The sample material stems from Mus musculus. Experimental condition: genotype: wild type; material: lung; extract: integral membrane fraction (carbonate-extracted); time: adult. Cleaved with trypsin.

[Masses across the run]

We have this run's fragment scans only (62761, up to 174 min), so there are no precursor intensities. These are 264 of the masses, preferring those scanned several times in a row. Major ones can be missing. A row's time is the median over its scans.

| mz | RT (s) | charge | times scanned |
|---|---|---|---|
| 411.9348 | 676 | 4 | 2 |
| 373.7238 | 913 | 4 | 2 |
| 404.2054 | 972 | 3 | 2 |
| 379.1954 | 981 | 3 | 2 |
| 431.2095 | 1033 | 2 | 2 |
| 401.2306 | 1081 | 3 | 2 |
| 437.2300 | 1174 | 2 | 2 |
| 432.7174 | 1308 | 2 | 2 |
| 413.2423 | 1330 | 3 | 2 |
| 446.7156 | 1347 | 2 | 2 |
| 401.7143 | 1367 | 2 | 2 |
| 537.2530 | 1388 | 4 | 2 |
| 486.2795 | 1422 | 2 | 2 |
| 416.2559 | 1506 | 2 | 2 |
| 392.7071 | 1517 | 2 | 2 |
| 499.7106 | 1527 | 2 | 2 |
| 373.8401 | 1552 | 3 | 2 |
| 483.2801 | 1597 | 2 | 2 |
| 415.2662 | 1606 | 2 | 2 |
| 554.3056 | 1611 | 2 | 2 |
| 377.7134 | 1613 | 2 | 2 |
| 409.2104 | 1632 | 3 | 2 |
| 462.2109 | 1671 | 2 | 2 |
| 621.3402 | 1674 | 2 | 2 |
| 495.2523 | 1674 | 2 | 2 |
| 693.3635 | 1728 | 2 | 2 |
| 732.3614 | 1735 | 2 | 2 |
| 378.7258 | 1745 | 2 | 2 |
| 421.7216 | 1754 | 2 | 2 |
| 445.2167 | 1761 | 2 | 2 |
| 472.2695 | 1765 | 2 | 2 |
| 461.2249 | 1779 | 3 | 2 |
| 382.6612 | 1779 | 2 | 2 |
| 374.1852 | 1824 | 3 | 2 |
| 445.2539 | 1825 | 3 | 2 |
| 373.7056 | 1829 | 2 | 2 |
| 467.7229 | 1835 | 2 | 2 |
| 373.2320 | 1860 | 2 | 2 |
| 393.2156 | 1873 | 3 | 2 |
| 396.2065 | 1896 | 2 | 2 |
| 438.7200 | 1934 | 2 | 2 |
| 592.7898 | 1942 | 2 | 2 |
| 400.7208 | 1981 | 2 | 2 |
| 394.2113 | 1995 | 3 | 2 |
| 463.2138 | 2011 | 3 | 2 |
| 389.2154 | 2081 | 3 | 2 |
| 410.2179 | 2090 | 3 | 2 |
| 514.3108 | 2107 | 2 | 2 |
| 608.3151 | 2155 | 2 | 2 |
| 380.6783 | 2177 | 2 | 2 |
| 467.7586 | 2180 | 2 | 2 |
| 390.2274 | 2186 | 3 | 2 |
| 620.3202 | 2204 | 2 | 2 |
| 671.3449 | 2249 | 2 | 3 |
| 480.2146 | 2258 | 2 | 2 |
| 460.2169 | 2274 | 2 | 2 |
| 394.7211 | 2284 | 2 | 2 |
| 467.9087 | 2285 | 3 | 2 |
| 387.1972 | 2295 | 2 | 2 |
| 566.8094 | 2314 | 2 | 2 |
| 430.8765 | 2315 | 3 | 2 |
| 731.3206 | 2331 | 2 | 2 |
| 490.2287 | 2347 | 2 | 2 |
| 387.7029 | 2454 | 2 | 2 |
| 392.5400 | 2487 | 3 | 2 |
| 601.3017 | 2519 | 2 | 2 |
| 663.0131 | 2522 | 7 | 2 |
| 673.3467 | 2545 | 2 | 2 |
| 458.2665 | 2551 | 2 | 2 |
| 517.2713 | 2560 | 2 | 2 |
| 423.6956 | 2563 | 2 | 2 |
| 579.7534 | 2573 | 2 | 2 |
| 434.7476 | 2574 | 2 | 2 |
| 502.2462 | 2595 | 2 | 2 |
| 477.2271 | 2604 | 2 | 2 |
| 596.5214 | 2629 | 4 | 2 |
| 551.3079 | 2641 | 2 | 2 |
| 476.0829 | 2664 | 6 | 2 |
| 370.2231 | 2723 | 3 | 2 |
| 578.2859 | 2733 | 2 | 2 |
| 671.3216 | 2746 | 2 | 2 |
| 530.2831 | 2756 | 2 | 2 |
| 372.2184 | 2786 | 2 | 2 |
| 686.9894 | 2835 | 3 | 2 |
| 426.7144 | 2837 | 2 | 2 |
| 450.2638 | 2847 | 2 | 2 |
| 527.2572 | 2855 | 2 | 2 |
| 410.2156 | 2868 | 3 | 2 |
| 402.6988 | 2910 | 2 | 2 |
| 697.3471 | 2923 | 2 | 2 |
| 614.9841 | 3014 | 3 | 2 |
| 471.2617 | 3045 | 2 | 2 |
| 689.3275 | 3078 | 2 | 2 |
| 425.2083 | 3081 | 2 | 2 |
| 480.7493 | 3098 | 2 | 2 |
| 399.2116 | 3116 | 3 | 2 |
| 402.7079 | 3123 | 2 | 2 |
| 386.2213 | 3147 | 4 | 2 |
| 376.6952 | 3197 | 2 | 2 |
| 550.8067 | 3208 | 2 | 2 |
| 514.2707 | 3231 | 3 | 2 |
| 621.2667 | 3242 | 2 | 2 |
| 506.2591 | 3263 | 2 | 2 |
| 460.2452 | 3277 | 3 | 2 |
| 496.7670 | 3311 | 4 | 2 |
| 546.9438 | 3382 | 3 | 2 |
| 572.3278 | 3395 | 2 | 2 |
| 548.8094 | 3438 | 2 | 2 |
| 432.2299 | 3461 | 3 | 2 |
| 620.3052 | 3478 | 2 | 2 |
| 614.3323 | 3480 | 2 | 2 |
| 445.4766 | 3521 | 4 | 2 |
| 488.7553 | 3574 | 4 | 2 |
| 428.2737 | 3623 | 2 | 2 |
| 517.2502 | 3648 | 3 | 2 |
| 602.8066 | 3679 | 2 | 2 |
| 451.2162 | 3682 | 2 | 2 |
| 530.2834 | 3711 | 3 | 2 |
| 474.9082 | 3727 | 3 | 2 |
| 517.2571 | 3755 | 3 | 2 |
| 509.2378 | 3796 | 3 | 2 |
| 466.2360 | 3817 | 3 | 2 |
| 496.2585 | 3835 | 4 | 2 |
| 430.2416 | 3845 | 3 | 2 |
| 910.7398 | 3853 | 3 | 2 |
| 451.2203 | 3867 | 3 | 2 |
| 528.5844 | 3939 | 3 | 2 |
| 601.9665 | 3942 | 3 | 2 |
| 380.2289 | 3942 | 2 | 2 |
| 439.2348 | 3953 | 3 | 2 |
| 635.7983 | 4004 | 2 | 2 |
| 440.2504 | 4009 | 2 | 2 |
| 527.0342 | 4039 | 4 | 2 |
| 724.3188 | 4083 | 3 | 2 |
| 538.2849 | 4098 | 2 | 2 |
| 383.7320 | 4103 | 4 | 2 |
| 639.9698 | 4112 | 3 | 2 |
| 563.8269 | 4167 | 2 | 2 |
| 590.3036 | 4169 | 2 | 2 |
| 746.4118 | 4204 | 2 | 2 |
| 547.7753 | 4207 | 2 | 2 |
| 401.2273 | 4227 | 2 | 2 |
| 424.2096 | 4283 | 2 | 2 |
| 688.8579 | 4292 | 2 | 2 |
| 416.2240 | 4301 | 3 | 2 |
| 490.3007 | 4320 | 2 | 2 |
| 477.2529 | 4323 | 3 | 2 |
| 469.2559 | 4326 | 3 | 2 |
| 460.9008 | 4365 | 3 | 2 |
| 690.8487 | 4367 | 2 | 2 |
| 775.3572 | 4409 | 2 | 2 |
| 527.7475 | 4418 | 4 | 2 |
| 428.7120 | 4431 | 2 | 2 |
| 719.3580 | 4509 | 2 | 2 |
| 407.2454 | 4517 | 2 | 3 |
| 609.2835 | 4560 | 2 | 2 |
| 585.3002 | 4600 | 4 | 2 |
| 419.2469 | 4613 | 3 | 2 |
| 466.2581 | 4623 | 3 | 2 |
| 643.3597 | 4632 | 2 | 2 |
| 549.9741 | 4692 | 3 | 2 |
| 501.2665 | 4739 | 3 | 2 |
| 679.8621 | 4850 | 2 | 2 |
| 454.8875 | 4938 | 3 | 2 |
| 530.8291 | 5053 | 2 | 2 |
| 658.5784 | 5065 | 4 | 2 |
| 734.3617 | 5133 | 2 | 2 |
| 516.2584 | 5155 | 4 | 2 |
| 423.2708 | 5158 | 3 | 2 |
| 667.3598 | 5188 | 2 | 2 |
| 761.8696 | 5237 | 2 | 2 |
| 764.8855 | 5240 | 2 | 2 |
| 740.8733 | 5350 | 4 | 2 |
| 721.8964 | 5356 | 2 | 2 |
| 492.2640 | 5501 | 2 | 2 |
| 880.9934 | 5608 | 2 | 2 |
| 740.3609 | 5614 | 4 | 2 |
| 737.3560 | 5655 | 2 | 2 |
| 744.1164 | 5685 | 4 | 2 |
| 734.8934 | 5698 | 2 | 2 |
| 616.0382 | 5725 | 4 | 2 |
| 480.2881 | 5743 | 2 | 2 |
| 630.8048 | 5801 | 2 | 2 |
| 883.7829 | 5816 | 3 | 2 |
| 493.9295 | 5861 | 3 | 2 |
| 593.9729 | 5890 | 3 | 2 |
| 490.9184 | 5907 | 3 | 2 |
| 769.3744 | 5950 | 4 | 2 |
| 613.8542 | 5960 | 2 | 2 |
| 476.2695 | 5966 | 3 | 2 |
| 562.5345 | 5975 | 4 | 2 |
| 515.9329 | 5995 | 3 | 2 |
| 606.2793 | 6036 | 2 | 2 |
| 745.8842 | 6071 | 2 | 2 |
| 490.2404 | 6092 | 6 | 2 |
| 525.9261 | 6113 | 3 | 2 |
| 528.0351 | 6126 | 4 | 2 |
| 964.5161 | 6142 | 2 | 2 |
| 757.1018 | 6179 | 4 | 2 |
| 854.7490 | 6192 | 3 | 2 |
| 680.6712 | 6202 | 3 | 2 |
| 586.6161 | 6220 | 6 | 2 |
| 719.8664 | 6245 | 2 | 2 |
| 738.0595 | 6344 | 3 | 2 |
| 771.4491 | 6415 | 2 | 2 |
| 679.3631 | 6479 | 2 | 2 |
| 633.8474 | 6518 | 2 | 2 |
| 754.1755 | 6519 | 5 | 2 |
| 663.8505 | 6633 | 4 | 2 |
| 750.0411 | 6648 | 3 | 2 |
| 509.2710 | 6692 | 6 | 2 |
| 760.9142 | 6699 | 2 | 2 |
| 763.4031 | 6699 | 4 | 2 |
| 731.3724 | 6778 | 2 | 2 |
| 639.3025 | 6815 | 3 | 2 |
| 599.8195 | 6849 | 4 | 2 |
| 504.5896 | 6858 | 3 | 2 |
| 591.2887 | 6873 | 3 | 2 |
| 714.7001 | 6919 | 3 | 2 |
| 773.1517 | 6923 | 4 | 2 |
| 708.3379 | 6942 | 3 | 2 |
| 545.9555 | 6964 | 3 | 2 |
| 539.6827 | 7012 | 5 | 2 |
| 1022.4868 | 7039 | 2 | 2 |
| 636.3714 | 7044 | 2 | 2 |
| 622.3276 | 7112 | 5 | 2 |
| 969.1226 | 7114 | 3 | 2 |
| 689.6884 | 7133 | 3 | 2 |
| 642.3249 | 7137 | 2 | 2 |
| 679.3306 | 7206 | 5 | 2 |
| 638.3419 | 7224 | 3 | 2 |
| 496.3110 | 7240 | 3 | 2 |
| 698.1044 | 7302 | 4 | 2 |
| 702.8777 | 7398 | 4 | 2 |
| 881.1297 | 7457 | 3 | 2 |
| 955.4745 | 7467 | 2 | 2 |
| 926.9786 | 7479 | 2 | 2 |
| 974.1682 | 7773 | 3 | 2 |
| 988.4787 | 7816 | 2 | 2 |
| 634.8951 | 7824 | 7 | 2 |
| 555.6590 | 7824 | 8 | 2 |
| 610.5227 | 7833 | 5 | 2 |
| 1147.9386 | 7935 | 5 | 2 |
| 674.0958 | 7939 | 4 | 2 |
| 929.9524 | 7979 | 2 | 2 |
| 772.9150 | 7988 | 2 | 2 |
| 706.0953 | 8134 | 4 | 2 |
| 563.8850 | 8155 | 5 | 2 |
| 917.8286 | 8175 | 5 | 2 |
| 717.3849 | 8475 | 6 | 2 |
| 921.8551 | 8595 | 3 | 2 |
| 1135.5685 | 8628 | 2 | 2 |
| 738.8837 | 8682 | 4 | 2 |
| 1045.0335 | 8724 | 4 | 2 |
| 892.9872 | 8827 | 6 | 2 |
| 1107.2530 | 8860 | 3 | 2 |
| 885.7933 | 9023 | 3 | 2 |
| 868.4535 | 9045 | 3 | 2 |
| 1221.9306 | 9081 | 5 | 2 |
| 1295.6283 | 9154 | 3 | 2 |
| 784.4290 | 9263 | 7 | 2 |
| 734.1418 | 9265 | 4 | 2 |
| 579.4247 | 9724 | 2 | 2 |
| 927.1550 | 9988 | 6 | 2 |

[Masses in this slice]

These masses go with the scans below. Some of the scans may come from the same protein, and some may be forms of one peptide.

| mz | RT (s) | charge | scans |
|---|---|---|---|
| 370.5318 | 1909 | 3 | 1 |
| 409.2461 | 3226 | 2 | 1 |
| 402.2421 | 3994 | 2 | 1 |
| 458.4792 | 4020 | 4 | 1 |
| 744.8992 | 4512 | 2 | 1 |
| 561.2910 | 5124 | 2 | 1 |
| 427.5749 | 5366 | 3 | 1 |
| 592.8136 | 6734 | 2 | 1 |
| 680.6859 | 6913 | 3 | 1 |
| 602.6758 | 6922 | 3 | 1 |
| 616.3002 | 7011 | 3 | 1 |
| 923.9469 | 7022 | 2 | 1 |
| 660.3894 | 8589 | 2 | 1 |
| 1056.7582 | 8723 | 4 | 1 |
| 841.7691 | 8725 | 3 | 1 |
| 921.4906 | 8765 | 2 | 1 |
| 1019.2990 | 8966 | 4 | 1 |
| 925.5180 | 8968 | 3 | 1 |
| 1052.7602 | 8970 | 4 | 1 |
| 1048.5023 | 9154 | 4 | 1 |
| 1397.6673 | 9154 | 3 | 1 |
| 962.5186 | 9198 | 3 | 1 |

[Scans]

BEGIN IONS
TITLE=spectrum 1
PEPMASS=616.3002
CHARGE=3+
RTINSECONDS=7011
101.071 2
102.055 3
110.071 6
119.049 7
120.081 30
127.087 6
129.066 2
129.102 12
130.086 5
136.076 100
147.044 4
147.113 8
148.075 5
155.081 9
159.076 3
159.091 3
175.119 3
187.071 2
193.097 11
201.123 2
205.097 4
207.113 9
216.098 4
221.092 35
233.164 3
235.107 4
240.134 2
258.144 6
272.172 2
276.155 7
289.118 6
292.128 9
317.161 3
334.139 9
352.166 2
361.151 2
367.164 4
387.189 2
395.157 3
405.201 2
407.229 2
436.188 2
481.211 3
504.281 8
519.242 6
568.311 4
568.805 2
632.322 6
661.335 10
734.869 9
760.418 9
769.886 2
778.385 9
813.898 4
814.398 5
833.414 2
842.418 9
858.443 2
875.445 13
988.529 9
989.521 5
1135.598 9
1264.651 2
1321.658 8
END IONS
What it could be:
1. YGASFGEFIDKLNEEK, probability 99%
Assigned peaks: 101.071 -> internal GA-CO | 102.055 -> imm(E) | 120.081 -> imm(F) | 129.066 -> internal GA | 129.102 -> y1-H2O | 130.086 -> y1-NH3 | 136.076 -> imm(Y) | 147.113 -> y1 | 159.076 -> internal AS | 187.071 -> internal GE | 193.097 -> a2 | 205.097 -> internal FG | 207.113 -> internal SF-CO | 216.098 -> internal GAS | 221.092 -> b2 | 235.107 -> internal SF | 258.144 -> y2-H2O | 276.155 -> y2 | 292.128 -> b3 | 334.139 -> internal FGE | 361.151 -> b4-H2O | 387.189 -> y3-H2O | 405.201 -> y3 | 481.211 -> internal FGEF | 504.281 -> internal FIDK | 519.242 -> y4 | 632.322 -> y5 | 661.335 -> y11++ | 734.869 -> y12++ | 760.418 -> y6 | 778.385 -> y13++ | 813.898 -> y14++ | 814.398 -> y14++ isotope | 833.414 -> y15-H2O++ | 842.418 -> y15++ | 875.445 -> y7 | 988.529 -> y8 | 1135.598 -> y9 | 1264.651 -> y10 | 1321.658 -> y11

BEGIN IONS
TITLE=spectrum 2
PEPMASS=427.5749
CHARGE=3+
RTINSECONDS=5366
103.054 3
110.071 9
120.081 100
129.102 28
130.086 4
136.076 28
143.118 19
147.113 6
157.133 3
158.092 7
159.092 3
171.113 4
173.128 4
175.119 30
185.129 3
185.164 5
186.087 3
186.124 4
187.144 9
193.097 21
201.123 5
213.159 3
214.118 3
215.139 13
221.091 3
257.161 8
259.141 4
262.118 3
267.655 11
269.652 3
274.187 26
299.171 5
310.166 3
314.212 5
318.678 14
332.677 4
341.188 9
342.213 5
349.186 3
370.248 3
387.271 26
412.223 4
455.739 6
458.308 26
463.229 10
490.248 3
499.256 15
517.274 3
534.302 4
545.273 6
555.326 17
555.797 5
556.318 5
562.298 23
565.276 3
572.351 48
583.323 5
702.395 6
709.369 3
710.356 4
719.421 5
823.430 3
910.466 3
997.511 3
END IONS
What it could be:
1. GYKNVFNALVR, probability 99%
Assigned peaks: 120.081 -> imm(F) | 136.076 -> imm(Y) | 157.133 -> internal AL-CO | 158.092 -> y1-NH3 | 175.119 -> y1 | 185.129 -> internal AL | 185.164 -> internal LV-CO | 186.087 -> internal NA | 186.124 -> internal NV-CO | 193.097 -> a2 | 213.159 -> internal LV | 214.118 -> internal NV | 221.091 -> b2 | 257.161 -> y2-NH3 | 262.118 -> internal FN | 274.187 -> y2 | 299.171 -> internal NAL | 342.213 -> internal KNV | 349.186 -> b3 | 370.248 -> y3-NH3 | 387.271 -> y3 | 458.308 -> y4 | 463.229 -> b4 | 534.302 -> a5 | 545.273 -> b5-NH3 | 555.326 -> y5-NH3 | 562.298 -> b5 | 572.351 -> y5 | 702.395 -> y6-NH3 | 709.369 -> b6 | 719.421 -> y6

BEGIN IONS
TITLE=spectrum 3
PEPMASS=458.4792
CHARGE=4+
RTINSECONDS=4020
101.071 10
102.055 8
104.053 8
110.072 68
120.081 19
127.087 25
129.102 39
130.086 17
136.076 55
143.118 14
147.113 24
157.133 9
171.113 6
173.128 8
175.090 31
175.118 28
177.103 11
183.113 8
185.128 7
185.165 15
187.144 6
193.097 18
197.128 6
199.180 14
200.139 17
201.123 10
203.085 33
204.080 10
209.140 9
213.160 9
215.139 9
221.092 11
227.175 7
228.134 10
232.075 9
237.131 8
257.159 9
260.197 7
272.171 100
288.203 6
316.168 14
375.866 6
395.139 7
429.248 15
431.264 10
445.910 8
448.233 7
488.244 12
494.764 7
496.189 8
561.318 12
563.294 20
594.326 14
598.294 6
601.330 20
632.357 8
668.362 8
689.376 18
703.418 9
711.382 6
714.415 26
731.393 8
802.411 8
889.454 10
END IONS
What it could be: no confident match

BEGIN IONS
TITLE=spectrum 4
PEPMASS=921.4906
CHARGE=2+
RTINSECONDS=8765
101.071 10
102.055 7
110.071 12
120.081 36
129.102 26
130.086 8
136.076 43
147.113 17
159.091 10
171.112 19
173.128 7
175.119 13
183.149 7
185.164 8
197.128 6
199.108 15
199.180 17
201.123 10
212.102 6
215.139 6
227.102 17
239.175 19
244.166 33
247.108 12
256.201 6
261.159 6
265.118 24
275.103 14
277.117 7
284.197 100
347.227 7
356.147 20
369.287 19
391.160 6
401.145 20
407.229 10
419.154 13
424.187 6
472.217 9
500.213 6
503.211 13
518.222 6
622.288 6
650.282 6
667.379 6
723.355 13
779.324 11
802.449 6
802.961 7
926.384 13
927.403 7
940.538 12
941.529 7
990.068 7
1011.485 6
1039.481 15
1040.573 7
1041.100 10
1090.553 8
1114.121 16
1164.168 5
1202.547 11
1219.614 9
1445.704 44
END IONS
What it could be:
1. LGLIPEEFFQ(+0.98)FLYPK, probability 95%
Assigned peaks: 102.055 -> imm(E) | 120.081 -> imm(F) | 129.102 -> y1-H2O | 130.086 -> y1-NH3 | 136.076 -> imm(Y) | 147.113 -> y1 | 171.112 -> b2 | 244.166 -> y2 | 256.201 -> a3 | 284.197 -> b3 | 356.147 -> internal PEE | 407.229 -> y3 | 424.187 -> internal EFF | 503.211 -> internal PEEF | 650.282 -> internal PEEFF | 667.379 -> y5 | 723.355 -> y11++ | 779.324 -> internal PEEFFQ(+0.98) | 1090.553 -> y8 | 1219.614 -> y9 | 1445.704 -> y11

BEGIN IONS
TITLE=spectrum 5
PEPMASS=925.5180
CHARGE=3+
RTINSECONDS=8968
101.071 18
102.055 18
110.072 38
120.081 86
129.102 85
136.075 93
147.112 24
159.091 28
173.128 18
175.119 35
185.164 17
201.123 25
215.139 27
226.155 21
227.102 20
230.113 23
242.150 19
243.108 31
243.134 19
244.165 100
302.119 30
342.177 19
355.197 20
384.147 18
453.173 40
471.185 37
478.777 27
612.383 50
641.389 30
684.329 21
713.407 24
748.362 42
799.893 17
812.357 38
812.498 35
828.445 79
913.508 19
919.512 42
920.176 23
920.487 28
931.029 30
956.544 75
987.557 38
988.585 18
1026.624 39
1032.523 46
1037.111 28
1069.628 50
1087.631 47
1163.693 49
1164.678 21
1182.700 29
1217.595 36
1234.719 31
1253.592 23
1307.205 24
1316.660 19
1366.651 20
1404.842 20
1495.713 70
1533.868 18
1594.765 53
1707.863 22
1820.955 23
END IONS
What it could be:
1. QTGNSLTVLDVLEGLAHTISLPINLR, probability 99%
Assigned peaks: 101.071 -> a1 | 102.055 -> imm(E) | 110.072 -> imm(H) | 175.119 -> y1 | 230.113 -> b2 | 242.150 -> internal GLA | 384.147 -> b4-NH3 | 471.185 -> b5-NH3 | 612.383 -> y5 | 684.329 -> b7-H2O | 812.498 -> y7 | 919.512 -> precursor-H2O+++ | 931.029 -> y17++ | 987.557 -> y18++ | 1026.624 -> y9 | 1037.111 -> y19++ | 1087.631 -> y20++ | 1163.693 -> y10 | 1234.719 -> y11 | 1404.842 -> y13 | 1533.868 -> y14
Apparently also in the isolation window: YSNFDILRDELEVILKDVLQEPK, 3+, precursor 926.16. Ions: 147.112 -> y1 | 244.165 -> y2 | 828.445 -> y7 | 956.544 -> y8 | 1069.628 -> y9 | 1182.700 -> y10 | 1495.713 -> b12 | 1594.765 -> b13 | 1707.863 -> b14

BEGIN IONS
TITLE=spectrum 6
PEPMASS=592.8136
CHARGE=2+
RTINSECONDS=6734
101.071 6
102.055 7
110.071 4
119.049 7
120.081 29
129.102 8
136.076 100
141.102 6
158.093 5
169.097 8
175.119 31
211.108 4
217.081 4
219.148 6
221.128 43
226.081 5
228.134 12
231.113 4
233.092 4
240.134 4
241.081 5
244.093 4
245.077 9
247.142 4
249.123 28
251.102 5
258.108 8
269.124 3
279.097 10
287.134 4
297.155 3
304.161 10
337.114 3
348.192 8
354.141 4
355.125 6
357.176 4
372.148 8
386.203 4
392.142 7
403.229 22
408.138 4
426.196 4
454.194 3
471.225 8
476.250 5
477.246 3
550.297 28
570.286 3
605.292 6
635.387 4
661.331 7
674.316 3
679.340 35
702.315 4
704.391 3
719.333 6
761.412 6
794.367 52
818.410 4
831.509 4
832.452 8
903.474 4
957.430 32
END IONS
What it could be:
1. (+42.01)-AAPAAGPVFWR, probability 90%
Assigned peaks: 120.081 -> imm(F) | 158.093 -> y1-NH3 | 175.119 -> y1 | 704.391 -> y5 | 761.412 -> y6 | 832.452 -> y7 | 903.474 -> y8
Apparently also in the isolation window: TFVQENVYDEFVER, 3+, precursor 592.28. Ions: 249.123 -> b2 | 304.161 -> y2 | 348.192 -> b3 | 403.229 -> y3 | 476.250 -> b4 | 550.297 -> y4 | 605.292 -> b5 | 679.340 -> y5 | 794.367 -> y6 | 818.410 -> b7 | 957.430 -> y7

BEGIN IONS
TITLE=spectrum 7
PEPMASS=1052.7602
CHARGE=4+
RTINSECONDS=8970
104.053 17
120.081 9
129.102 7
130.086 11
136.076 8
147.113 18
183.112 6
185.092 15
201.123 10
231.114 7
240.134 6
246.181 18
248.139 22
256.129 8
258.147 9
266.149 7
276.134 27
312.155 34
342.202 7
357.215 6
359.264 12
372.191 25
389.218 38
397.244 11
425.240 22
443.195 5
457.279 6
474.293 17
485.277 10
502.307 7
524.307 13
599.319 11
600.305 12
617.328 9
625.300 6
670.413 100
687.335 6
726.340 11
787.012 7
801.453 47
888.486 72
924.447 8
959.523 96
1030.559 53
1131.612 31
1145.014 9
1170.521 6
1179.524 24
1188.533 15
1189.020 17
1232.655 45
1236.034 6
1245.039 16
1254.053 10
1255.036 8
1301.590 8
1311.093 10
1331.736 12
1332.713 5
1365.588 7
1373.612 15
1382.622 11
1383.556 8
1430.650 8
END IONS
What it could be:
1. QFLLDSGYFSDNILC(+57.02)HFC(+57.02)ASMISGLVTTAASMPVDIVK, probability 99%
Assigned peaks: 104.053 -> imm(M) | 120.081 -> imm(F) | 129.102 -> y1-H2O | 130.086 -> y1-NH3 | 136.076 -> imm(Y) | 147.113 -> y1 | 183.112 -> internal IS-H2O | 201.123 -> internal IS | 246.181 -> y2 | 248.139 -> a2 | 276.134 -> b2 | 312.155 -> internal PVD | 342.202 -> internal LLD | 357.215 -> internal SGLV | 359.264 -> y3 | 372.191 -> b3-NH3 | 389.218 -> b3 | 425.240 -> internal PVDI | 443.195 -> internal MPVD | 474.293 -> y4 | 485.277 -> b4-NH3 | 502.307 -> b4 | 524.307 -> internal PVDIV | 599.319 -> b5-H2O | 600.305 -> b5-NH3 | 617.328 -> b5 | 670.413 -> y6 | 687.335 -> b6-NH3 | 801.453 -> y7 | 888.486 -> y8 | 924.447 -> b8 | 959.523 -> y9 | 1030.559 -> y10 | 1131.612 -> y11 | 1145.014 -> b19++ | 1179.524 -> b20-H2O++ | 1188.533 -> b20++ | 1232.655 -> y12 | 1245.039 -> b21-H2O++ | 1254.053 -> b21++ | 1301.590 -> b22-H2O++ | 1373.612 -> b24-H2O++ | 1382.622 -> b24++ | 1430.650 -> b25-NH3++

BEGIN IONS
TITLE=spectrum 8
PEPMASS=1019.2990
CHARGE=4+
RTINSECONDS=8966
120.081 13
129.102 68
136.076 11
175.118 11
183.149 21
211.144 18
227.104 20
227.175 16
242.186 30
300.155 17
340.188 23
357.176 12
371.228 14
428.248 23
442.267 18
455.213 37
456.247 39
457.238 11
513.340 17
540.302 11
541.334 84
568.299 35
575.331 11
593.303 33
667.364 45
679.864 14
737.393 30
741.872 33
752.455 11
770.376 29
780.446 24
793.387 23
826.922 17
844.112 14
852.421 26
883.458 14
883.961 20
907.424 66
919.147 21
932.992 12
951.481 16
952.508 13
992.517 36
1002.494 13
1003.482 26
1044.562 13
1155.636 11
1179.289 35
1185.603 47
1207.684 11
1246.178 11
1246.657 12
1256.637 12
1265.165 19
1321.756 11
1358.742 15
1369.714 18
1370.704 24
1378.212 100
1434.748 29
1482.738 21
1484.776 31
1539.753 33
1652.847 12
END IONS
What it could be: unassigned

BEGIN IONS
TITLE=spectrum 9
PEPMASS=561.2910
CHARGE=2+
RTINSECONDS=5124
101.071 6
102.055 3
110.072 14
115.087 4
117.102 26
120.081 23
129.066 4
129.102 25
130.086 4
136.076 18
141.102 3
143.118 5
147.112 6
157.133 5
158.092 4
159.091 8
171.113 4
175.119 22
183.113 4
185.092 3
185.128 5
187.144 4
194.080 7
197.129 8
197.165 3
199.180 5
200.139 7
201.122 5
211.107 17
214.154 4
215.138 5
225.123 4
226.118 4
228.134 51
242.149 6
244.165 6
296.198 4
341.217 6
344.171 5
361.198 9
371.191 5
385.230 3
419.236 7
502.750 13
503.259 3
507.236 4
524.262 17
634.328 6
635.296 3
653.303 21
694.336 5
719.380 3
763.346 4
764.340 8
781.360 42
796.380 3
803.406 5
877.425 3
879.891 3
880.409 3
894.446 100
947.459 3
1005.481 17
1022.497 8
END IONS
What it could be:
1. VQLQEYWR, probability 99%
Assigned peaks: 101.071 -> imm(Q) | 102.055 -> imm(E) | 136.076 -> imm(Y) | 158.092 -> y1-NH3 | 159.091 -> imm(W) | 175.119 -> y1 | 200.139 -> a2 | 211.107 -> b2-NH3 | 214.154 -> internal QL-CO | 228.134 -> b2 | 242.149 -> internal QL | 341.217 -> b3 | 344.171 -> y2-NH3 | 361.198 -> y2 | 371.191 -> internal LQE | 502.750 -> y7-H2O++ | 507.236 -> y3-NH3 | 524.262 -> y3 | 635.296 -> y4-H2O | 653.303 -> y4 | 763.346 -> y5-H2O | 764.340 -> y5-NH3 | 781.360 -> y5 | 877.425 -> y6-NH3 | 894.446 -> y6 | 947.459 -> b7 | 1005.481 -> y7-NH3 | 1022.497 -> y7

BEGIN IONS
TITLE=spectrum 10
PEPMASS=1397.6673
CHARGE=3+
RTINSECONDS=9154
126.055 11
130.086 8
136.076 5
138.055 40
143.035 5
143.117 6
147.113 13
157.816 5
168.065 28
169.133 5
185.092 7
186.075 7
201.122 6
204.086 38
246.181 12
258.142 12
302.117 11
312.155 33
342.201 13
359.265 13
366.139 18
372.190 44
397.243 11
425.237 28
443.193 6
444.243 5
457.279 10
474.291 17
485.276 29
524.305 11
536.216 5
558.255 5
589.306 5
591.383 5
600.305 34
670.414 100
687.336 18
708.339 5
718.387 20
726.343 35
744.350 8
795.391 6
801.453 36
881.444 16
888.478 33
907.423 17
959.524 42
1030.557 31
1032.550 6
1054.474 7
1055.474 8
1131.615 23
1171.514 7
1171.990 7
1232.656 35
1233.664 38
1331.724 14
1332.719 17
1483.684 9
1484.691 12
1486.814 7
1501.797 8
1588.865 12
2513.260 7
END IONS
Against scan 7, this peptide measures about 17.03 Da lighter. The peaks in common include that scan's y4, y6, y7, y8, y9, y10, y11 and y12. Moved by the same mass: scan 7's b3 to 372.190, b4 to 485.276, b5 to 600.305, b8 to 907.423.
What it could be:
1. (-17.03)-QFLLDSGYFSDNILC(+57.02)HFC(+57.02)ASMISGLVTTAASMPVDIVK, probability 99%
Assigned peaks: 130.086 -> y1-NH3 | 136.076 -> imm(Y) | 147.113 -> y1 | 201.122 -> internal IS | 246.181 -> y2 | 312.155 -> internal PVD | 342.201 -> internal LLD | 359.265 -> y3 | 372.190 -> b3 | 425.237 -> internal PVDI | 443.193 -> internal MPVD | 457.279 -> a4 | 474.291 -> y4 | 485.276 -> b4 | 524.305 -> internal PVDIV | 600.305 -> b5 | 670.414 -> y6 | 687.336 -> b6 | 726.343 -> b7-H2O | 744.350 -> b7 | 801.453 -> y7 | 888.478 -> y8 | 907.423 -> b8 | 959.524 -> y9 | 1030.557 -> y10 | 1054.474 -> b9 | 1055.474 -> b9 isotope | 1131.615 -> y11 | 1171.514 -> b20-NH3++ | 1232.656 -> y12 | 1233.664 -> y12 isotope | 1331.724 -> y13 | 1332.719 -> y13 isotope | 1483.684 -> b13 | 1484.691 -> b13 isotope | 1588.865 -> y16

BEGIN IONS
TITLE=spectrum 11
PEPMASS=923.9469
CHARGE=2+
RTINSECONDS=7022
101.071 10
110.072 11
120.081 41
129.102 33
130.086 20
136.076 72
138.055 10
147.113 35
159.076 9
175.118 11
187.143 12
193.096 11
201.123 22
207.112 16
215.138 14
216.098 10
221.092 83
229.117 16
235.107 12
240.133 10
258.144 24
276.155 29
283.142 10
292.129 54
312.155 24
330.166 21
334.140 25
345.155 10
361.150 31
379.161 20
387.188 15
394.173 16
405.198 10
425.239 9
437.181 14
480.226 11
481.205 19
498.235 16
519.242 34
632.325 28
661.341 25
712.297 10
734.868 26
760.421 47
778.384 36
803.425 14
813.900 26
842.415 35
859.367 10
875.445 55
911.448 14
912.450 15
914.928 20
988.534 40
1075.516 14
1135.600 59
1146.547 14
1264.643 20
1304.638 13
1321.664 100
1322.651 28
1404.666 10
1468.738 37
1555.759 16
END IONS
Same neutral mass as scan 1, in a different charge state and at about the same time. Shared peaks include that scan's y9, y10, y11, y11++, y12++, y13++, y14++ and y15++.
What it could be:
1. YGASFGEFIDKLNEEK, probability 99%
Assigned peaks: 120.081 -> imm(F) | 129.102 -> y1-H2O | 130.086 -> y1-NH3 | 136.076 -> imm(Y) | 147.113 -> y1 | 159.076 -> internal AS | 193.096 -> a2 | 201.123 -> internal ID-CO | 207.112 -> internal SF-CO | 216.098 -> internal GAS | 221.092 -> b2 | 229.117 -> internal ID | 235.107 -> internal SF | 258.144 -> y2-H2O | 276.155 -> y2 | 292.129 -> b3 | 334.140 -> internal FGE | 361.150 -> b4-H2O | 379.161 -> b4 | 387.188 -> y3-H2O | 405.198 -> y3 | 481.205 -> internal FGEF | 519.242 -> y4 | 632.325 -> y5 | 661.341 -> y11++ | 712.297 -> b7 | 734.868 -> y12++ | 760.421 -> y6 | 778.384 -> y13++ | 813.900 -> y14++ | 842.415 -> y15++ | 859.367 -> b8 | 875.445 -> y7 | 988.534 -> y8 | 1135.600 -> y9 | 1264.643 -> y10 | 1304.638 -> y11-NH3 | 1321.664 -> y11 | 1468.738 -> y12 | 1555.759 -> y13

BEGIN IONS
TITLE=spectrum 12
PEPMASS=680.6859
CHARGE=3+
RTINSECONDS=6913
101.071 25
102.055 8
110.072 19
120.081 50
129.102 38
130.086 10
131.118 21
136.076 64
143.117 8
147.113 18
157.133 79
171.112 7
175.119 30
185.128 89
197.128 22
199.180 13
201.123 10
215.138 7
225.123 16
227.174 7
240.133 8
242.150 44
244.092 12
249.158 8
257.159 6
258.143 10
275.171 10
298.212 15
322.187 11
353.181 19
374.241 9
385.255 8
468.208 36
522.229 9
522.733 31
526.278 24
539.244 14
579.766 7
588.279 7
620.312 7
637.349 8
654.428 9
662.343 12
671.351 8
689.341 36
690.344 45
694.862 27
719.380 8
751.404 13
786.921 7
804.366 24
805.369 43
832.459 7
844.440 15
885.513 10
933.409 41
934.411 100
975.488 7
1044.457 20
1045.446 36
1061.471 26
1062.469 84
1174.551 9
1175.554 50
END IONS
What it could be:
1. (-17.03)-QIQDAIDMEKAQQALVQK, probability 99%
Assigned peaks: 101.071 -> imm(Q) | 102.055 -> imm(E) | 129.102 -> y1-H2O | 130.086 -> y1-NH3 | 147.113 -> y1 | 197.128 -> a2 | 225.123 -> b2 | 257.159 -> y2-H2O | 258.143 -> y2-NH3 | 275.171 -> y2 | 353.181 -> b3 | 374.241 -> y3 | 468.208 -> b4 | 539.244 -> b5 | 637.349 -> y11++ | 694.862 -> y12++ | 751.404 -> y13++ | 786.921 -> y14++ | 844.440 -> y15++ | 885.513 -> y8
Apparently also in the isolation window: ALLQEDYGFFR, 2+, precursor 679.84. Ions: 175.119 -> y1 | 185.128 -> b2 | 298.212 -> b3 | 322.187 -> y2 | 526.278 -> y4 | 689.341 -> y5 | 804.366 -> y6 | 933.409 -> y7 | 1061.471 -> y8 | 1174.551 -> y9

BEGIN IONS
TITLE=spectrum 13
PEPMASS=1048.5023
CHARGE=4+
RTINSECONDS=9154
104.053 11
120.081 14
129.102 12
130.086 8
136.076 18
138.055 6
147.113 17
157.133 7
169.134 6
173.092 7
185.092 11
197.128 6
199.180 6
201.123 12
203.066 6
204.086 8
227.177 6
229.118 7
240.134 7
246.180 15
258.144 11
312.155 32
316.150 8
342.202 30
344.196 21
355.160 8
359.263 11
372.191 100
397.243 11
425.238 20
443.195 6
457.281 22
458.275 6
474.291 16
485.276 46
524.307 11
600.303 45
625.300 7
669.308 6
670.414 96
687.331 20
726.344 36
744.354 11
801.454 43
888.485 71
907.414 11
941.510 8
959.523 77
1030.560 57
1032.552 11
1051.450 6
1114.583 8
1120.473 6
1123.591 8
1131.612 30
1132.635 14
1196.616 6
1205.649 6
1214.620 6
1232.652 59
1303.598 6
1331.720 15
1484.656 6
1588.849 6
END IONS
The same neutral mass as scan 10, in a different charge state and at about the same time. Shared peaks include that scan's y7, y8, y9, y10, y11, y12, y13 and y16.
What it could be:
1. (-17.03)-QFLLDSGYFSDNILC(+57.02)HFC(+57.02)ASMISGLVTTAASMPVDIVK, probability 99%
Assigned peaks: 104.053 -> imm(M) | 120.081 -> imm(F) | 129.102 -> y1-H2O | 130.086 -> y1-NH3 | 136.076 -> imm(Y) | 147.113 -> y1 | 169.134 -> internal PV-CO | 173.092 -> internal TA | 197.128 -> internal PV | 199.180 -> internal LL-CO | 201.123 -> internal IS | 203.066 -> internal DS | 227.177 -> internal LL | 229.118 -> internal LD | 240.134 -> internal ISG-H2O | 246.180 -> y2 | 258.144 -> internal ISG | 312.155 -> internal PVD | 316.150 -> internal LDS | 342.202 -> internal LLD | 344.196 -> a3 | 355.160 -> b3-NH3 | 359.263 -> y3 | 372.191 -> b3 | 425.238 -> internal PVDI | 443.195 -> internal MPVD | 457.281 -> a4 | 474.291 -> y4 | 485.276 -> b4 | 524.307 -> internal PVDIV | 600.303 -> b5 | 670.414 -> y6 | 687.331 -> b6 | 726.344 -> b7-H2O | 744.354 -> b7 | 801.454 -> y7 | 888.485 -> y8 | 907.414 -> b8 | 941.510 -> y9-H2O | 959.523 -> y9 | 1030.560 -> y10 | 1114.583 -> y11-NH3 | 1131.612 -> y11 | 1232.652 -> y12 | 1331.720 -> y13 | 1588.849 -> y16

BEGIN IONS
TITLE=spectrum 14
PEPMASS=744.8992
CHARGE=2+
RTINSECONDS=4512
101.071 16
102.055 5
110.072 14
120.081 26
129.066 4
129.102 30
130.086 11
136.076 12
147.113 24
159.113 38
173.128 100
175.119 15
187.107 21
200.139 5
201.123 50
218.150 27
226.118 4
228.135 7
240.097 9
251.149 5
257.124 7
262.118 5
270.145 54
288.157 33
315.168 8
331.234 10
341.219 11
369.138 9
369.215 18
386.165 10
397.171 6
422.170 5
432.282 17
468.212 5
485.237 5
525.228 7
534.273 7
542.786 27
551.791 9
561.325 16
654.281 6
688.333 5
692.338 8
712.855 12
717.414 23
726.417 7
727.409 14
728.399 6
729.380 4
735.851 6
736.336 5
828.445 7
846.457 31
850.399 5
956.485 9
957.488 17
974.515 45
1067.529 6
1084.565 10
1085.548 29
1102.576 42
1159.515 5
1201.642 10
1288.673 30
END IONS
What it could be:
1. SISVQQEK(+27.99)ETIAK, probability 90%
Assigned peaks: 101.071 -> imm(Q) | 102.055 -> imm(E) | 129.102 -> y1-H2O | 130.086 -> y1-NH3 | 147.113 -> y1 | 159.113 -> internal SV-CO | 173.128 -> a2 | 187.107 -> internal SV | 200.139 -> y2-H2O | 201.123 -> b2 | 218.150 -> y2 | 228.135 -> internal VQ | 257.124 -> internal QQ | 270.145 -> b3-H2O | 288.157 -> b3 | 315.168 -> internal SVQ | 331.234 -> y3 | 369.215 -> b4-H2O | 386.165 -> internal QQE | 432.282 -> y4 | 485.237 -> internal VQQE | 542.786 -> y9-H2O++ | 551.791 -> y9++ | 561.325 -> y5 | 717.414 -> y6 | 828.445 -> y7-H2O | 846.457 -> y7 | 957.488 -> y8-NH3 | 974.515 -> y8 | 1084.565 -> y9-H2O | 1085.548 -> y9-NH3 | 1102.576 -> y9 | 1201.642 -> y10 | 1288.673 -> y11

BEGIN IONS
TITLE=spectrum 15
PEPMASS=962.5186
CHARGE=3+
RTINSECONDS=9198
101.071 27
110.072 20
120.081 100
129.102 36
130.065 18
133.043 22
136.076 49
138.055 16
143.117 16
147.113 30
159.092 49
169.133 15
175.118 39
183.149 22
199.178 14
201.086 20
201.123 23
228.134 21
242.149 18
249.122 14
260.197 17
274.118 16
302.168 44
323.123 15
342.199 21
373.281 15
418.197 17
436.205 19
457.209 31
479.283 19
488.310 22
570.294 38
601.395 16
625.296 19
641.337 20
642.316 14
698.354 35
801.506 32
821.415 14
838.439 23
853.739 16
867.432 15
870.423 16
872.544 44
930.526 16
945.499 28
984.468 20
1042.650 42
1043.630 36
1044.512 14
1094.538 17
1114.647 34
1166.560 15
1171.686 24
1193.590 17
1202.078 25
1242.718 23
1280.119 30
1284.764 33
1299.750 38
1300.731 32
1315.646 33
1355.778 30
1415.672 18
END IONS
What it could be:
1. VSLNNNPVSWVQTFGAEGLASLLDILK, probability 99%
Assigned peaks: 101.071 -> imm(Q) | 120.081 -> imm(F) | 129.102 -> y1-H2O | 147.113 -> y1 | 159.092 -> imm(W) | 242.149 -> internal GLA | 260.197 -> y2 | 342.199 -> internal LLD | 373.281 -> y3 | 488.310 -> y4 | 601.395 -> y5 | 625.296 -> b6-NH3 | 642.316 -> b6 | 801.506 -> y7 | 821.415 -> b8-NH3 | 838.439 -> b8 | 872.544 -> y8 | 1042.650 -> y10 | 1171.686 -> y11 | 1193.590 -> b11-NH3 | 1242.718 -> y12 | 1299.750 -> y13

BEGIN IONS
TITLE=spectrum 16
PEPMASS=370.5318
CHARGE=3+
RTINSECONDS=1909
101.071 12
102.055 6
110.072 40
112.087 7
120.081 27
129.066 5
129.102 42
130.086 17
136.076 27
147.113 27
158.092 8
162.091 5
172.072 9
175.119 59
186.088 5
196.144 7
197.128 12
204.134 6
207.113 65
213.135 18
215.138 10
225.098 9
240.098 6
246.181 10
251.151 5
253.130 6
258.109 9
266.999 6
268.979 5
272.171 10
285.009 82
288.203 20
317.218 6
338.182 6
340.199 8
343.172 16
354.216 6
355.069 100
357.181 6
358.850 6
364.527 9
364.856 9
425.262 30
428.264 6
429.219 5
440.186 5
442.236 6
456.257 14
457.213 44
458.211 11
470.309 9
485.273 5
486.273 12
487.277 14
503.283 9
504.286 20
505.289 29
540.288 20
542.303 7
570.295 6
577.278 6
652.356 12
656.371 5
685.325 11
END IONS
What it could be:
1. RGENLDHLR, probability 99%
Assigned peaks: 102.055 -> imm(E) | 110.072 -> imm(H) | 112.087 -> imm(R-NH3) | 158.092 -> y1-NH3 | 175.119 -> y1 | 213.135 -> y3++ | 288.203 -> y2 | 343.172 -> b3 | 364.527 -> precursor-H2O+++ | 364.856 -> precursor-NH3+++ | 425.262 -> y3 | 429.219 -> a4 | 440.186 -> b4-NH3 | 457.213 -> b4 | 540.288 -> y4 | 542.303 -> a5 | 570.295 -> b5 | 685.325 -> b6

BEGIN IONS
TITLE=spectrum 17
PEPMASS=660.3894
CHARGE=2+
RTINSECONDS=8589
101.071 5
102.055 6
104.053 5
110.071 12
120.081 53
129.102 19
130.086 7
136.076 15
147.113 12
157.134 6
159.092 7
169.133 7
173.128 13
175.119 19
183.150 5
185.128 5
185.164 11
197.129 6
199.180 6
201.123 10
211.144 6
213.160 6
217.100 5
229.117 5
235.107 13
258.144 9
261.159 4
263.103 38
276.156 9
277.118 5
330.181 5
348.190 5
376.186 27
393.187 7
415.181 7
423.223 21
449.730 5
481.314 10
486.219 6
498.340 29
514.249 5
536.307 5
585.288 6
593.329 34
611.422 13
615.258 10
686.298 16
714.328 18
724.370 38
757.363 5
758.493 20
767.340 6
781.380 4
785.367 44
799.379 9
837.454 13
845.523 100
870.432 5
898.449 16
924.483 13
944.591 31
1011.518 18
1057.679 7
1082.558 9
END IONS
What it could be:
1. FDLVSFIPLLR, probability 99%
Assigned peaks: 120.081 -> imm(F) | 175.119 -> y1 | 183.150 -> internal IP-CO | 185.164 -> internal LV-CO | 201.123 -> internal DL-CO | 211.144 -> internal IP | 213.160 -> internal LV | 229.117 -> internal DL | 235.107 -> a2 | 261.159 -> internal FI | 263.103 -> b2 | 348.190 -> a3 | 376.186 -> b3 | 481.314 -> y4-NH3 | 498.340 -> y4 | 611.422 -> y5 | 758.493 -> y6 | 845.523 -> y7 | 944.591 -> y8 | 1057.679 -> y9
Apparently also in the isolation window: VPSTEAEALASSLMGLFEK, 3+, precursor 660.67. Ions: 147.113 -> y1 | 197.129 -> b2 | 276.156 -> y2 | 423.223 -> y3 | 514.249 -> b5 | 536.307 -> y4 | 585.288 -> b6 | 593.329 -> y5 | 714.328 -> b7 | 724.370 -> y6 | 785.367 -> b8 | 837.454 -> y7 | 898.449 -> b9 | 924.483 -> y8 | 1011.518 -> y9 | 1082.558 -> y10

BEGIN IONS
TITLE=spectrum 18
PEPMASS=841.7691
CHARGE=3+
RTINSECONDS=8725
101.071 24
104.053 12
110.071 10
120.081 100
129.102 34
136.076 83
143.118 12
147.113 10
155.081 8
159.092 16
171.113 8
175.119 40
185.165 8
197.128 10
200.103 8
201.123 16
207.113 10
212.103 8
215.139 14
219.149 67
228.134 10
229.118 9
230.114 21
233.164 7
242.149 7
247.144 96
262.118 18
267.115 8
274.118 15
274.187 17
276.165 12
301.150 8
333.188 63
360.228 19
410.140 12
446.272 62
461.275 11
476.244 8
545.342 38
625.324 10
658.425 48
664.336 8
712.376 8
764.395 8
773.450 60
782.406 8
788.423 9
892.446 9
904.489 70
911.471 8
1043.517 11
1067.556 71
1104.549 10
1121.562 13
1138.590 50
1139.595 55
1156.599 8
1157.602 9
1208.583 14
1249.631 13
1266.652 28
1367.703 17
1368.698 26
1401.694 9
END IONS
What it could be:
1. VFLTTGYFNLTQAYMDLVLGTR, probability 99%
Assigned peaks: 101.071 -> imm(Q) | 104.053 -> imm(M) | 120.081 -> imm(F) | 136.076 -> imm(Y) | 143.118 -> internal LG-CO | 171.113 -> internal LG | 175.119 -> y1 | 197.128 -> internal LT-H2O | 200.103 -> internal QA | 201.123 -> internal DL-CO | 212.103 -> internal TQ-H2O | 215.139 -> internal LT | 219.149 -> a2 | 228.134 -> internal NL | 229.118 -> internal DL | 230.114 -> internal TQ | 247.144 -> b2 | 262.118 -> internal FN | 276.165 -> y2 | 301.150 -> internal TQA | 333.188 -> y3 | 360.228 -> b3 | 410.140 -> internal YMD | 446.272 -> y4 | 461.275 -> b4 | 545.342 -> y5 | 658.425 -> y6 | 764.395 -> b7-H2O | 773.450 -> y7 | 782.406 -> b7 | 904.489 -> y8 | 911.471 -> b8-H2O | 1043.517 -> b9 | 1067.556 -> y9 | 1121.562 -> y10-NH3 | 1138.590 -> y10 | 1139.595 -> y10 isotope | 1156.599 -> b10 | 1157.602 -> b10 isotope | 1249.631 -> y11-NH3 | 1266.652 -> y11 | 1367.703 -> y12 | 1368.698 -> b12-NH3

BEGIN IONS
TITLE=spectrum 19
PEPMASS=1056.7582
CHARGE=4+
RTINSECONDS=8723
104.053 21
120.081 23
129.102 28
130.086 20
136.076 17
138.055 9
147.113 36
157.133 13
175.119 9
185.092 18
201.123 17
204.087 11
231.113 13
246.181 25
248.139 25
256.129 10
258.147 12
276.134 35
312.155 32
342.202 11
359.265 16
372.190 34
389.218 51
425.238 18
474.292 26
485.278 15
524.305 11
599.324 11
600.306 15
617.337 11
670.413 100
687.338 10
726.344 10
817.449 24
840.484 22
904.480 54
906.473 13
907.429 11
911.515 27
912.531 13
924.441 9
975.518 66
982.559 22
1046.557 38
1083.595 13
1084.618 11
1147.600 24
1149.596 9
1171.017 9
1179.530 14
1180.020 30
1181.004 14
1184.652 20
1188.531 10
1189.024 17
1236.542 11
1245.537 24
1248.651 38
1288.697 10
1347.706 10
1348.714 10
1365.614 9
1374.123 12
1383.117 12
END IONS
Relative to scan 7, the neutral mass is about 15.99 Da heavier. The peaks in common include scan 7's b3, b8, b20++, y1, y2, y3, y4 and y6. Shifted by that mass: scan 7's y7 to 817.449, y8 to 904.480, y9 to 975.518, y10 to 1046.557, y11 to 1147.600.
What it could be:
1. QFLLDSGYFSDNILC(+57.02)HFC(+57.02)ASMISGLVTTAASM(+15.99)PVDIVK, probability 90%
Assigned peaks: 104.053 -> imm(M) | 120.081 -> imm(F) | 129.102 -> y1-H2O | 130.086 -> y1-NH3 | 136.076 -> imm(Y) | 147.113 -> y1 | 201.123 -> internal IS | 246.181 -> y2 | 248.139 -> a2 | 276.134 -> b2 | 312.155 -> internal PVD | 342.202 -> internal LLD | 359.265 -> y3 | 372.190 -> b3-NH3 | 389.218 -> b3 | 425.238 -> internal PVDI | 474.292 -> y4 | 485.278 -> b4-NH3 | 524.305 -> internal PVDIV | 599.324 -> b5-H2O | 600.306 -> b5-NH3 | 670.413 -> y6 | 687.338 -> b6-NH3 | 817.449 -> y7 | 840.484 -> y8-CH4SO | 904.480 -> y8 | 911.515 -> y9-CH4SO | 924.441 -> b8 | 975.518 -> y9 | 982.559 -> y10-CH4SO | 1046.557 -> y10 | 1147.600 -> y11 | 1180.020 -> b20-NH3++ | 1184.652 -> y12-CH4SO | 1188.531 -> b20++ | 1189.024 -> b20++ isotope | 1245.537 -> b21-NH3++ | 1248.651 -> y12

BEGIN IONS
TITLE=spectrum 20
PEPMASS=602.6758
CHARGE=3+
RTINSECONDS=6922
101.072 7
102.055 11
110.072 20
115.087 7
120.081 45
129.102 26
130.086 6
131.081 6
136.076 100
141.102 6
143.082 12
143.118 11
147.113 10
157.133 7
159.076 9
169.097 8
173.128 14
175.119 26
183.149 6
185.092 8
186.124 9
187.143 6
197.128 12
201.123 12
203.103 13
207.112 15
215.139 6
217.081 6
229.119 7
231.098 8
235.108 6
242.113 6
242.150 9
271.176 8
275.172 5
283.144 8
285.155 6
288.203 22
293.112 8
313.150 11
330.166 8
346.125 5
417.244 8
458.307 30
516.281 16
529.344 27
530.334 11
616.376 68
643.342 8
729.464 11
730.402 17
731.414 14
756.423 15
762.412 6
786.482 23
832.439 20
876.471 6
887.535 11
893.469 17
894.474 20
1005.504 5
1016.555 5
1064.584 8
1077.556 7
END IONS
What it could be:
1. TEGLK(+57.02)GIYTGLSAGLLR, probability 45%
2. (+57.02)-TEGLKGIYTGLSAGLLR, probability 25%
Too few site-determining ions to place the modification firmly.
Assigned peaks (best match): 102.055 -> imm(E) | 131.081 -> internal TG-CO | 136.076 -> imm(Y) | 159.076 -> internal TG | 173.128 -> internal LS-CO | 175.119 -> y1 | 201.123 -> internal LS | 203.103 -> a2 | 231.098 -> b2 | 242.150 -> internal AGL | 271.176 -> y2-NH3 | 288.203 -> y2 | 458.307 -> y4 | 529.344 -> y5 | 616.376 -> y6 | 643.342 -> b6 | 729.464 -> y7 | 756.423 -> b7 | 786.482 -> y8 | 887.535 -> y9 | 1077.556 -> b10

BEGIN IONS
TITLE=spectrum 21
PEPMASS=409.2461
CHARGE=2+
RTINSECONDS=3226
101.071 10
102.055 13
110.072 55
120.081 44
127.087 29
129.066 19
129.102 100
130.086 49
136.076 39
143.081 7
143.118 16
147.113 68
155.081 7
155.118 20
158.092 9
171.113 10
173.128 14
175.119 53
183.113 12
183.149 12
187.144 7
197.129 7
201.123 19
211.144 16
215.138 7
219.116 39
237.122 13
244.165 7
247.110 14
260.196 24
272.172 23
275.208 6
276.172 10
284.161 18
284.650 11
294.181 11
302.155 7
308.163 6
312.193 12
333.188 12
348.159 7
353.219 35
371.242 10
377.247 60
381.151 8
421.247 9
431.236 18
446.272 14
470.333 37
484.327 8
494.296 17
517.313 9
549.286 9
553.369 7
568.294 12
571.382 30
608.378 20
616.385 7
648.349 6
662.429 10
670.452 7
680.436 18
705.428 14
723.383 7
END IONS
What it could be:
1. M(+15.99)VTPLIK, probability 99%
Assigned peaks: 129.102 -> y1-H2O | 130.086 -> y1-NH3 | 147.113 -> y1 | 183.113 -> b2-CH4SO | 219.116 -> a2 | 247.110 -> b2 | 260.196 -> y2 | 284.161 -> b3-CH4SO | 294.181 -> internal TPL-H2O | 312.193 -> internal TPL | 348.159 -> b3 | 377.247 -> precursor-CH4SO++ | 470.333 -> y4 | 494.296 -> b5-CH4SO | 553.369 -> y5-H2O | 571.382 -> y5 | 670.452 -> y6

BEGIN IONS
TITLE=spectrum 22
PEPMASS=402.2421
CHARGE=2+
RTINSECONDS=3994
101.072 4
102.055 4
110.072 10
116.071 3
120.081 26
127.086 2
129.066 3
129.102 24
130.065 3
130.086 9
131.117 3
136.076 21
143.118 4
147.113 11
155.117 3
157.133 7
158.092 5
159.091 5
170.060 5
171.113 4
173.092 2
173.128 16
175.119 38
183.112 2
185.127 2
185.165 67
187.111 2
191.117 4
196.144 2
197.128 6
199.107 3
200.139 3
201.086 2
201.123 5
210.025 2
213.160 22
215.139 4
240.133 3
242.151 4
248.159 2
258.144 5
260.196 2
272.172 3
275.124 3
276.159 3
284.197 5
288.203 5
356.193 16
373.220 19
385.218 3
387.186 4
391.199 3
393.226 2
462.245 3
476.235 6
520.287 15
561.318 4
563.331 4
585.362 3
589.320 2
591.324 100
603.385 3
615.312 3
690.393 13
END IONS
What it could be:
1. LVAFPTR, probability 98%
Assigned peaks: 120.081 -> imm(F) | 143.118 -> internal VA-CO | 158.092 -> y1-NH3 | 171.113 -> internal VA | 175.119 -> y1 | 185.165 -> a2 | 199.107 -> internal PT | 213.160 -> b2 | 284.197 -> b3 | 356.193 -> y3-NH3 | 373.220 -> y3 | 520.287 -> y4 | 591.324 -> y5 | 690.393 -> y6

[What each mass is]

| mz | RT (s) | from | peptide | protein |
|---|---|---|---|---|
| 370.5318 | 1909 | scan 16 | RGENLDHLR | Vamp8 |
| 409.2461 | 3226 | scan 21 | M(+15.99)VTPLIK | Pgs1 |
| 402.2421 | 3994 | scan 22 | LVAFPTR | Get1 |
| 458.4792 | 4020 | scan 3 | unknown | - |
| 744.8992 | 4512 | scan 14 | SISVQQEK(+27.99)ETIAK | Atp5pb |
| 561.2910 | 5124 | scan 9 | VQLQEYWR | Pgs1 |
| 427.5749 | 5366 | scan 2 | GYKNVFNALVR | Slc25a11 |
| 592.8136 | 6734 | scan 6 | (+42.01)-AAPAAGPVFWR | Pgs1 |
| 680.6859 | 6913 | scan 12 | (-17.03)-QIQDAIDMEKAQQALVQK | Atp5pb |
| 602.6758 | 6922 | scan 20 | TEGLK(+57.02)GIYTGLSAGLLR (only a guess) | Slc25a11, if the peptide is right |
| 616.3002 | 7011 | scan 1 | YGASFGEFIDKLNEEK | Atp5pb |
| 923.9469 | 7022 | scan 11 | YGASFGEFIDKLNEEK | Atp5pb |
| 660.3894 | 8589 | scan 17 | FDLVSFIPLLR | Vac14 |
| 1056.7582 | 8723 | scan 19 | QFLLDSGYFSDNILC(+57.02)HFC(+57.02)ASMISGLVTTAASM(+15.99)PVDIVK | Slc25a11 |
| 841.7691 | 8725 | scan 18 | VFLTTGYFNLTQAYMDLVLGTR | Pgs1 |
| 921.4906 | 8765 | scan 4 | LGLIPEEFFQ(+0.98)FLYPK | Atp5pb |
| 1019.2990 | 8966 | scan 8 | unknown | - |
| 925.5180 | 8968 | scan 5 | QTGNSLTVLDVLEGLAHTISLPINLR | Vwa8 |
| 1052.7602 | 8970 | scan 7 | QFLLDSGYFSDNILC(+57.02)HFC(+57.02)ASMISGLVTTAASMPVDIVK | Slc25a11 |
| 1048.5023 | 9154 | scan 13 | (-17.03)-QFLLDSGYFSDNILC(+57.02)HFC(+57.02)ASMISGLVTTAASMPVDIVK | Slc25a11 |
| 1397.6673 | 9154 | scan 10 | (-17.03)-QFLLDSGYFSDNILC(+57.02)HFC(+57.02)ASMISGLVTTAASMPVDIVK | Slc25a11 |
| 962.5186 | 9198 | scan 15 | VSLNNNPVSWVQTFGAEGLASLLDILK | Diaph1 |

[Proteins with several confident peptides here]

- Scans 1, 4, 11, 12 and 14: 4 peptides of ATP synthase peripheral stalk subunit b, mitochondrial (Atp5pb, Q9CQQ7). These scans cover residues 56-70, 116-131, 145-162 and 226-238 of its 256 residues.
- Scans 2, 7, 10, 13 and 19: 2 peptides of Mitochondrial 2-oxoglutarate/malate carrier protein (Slc25a11, Q9CR62). These scans cover residues 160-170 and 207-244 of its 314 residues. Scan 20 may belong here too.
- Scans 6, 9, 18 and 21: 4 peptides of CDP-diacylglycerol--glycerol-3-phosphate 3-phosphatidyltransferase, mitochondrial (Pgs1, Q8BHF7). These scans cover residues 2-12, 379-400, 449-456 and 544-550 of its 553 residues.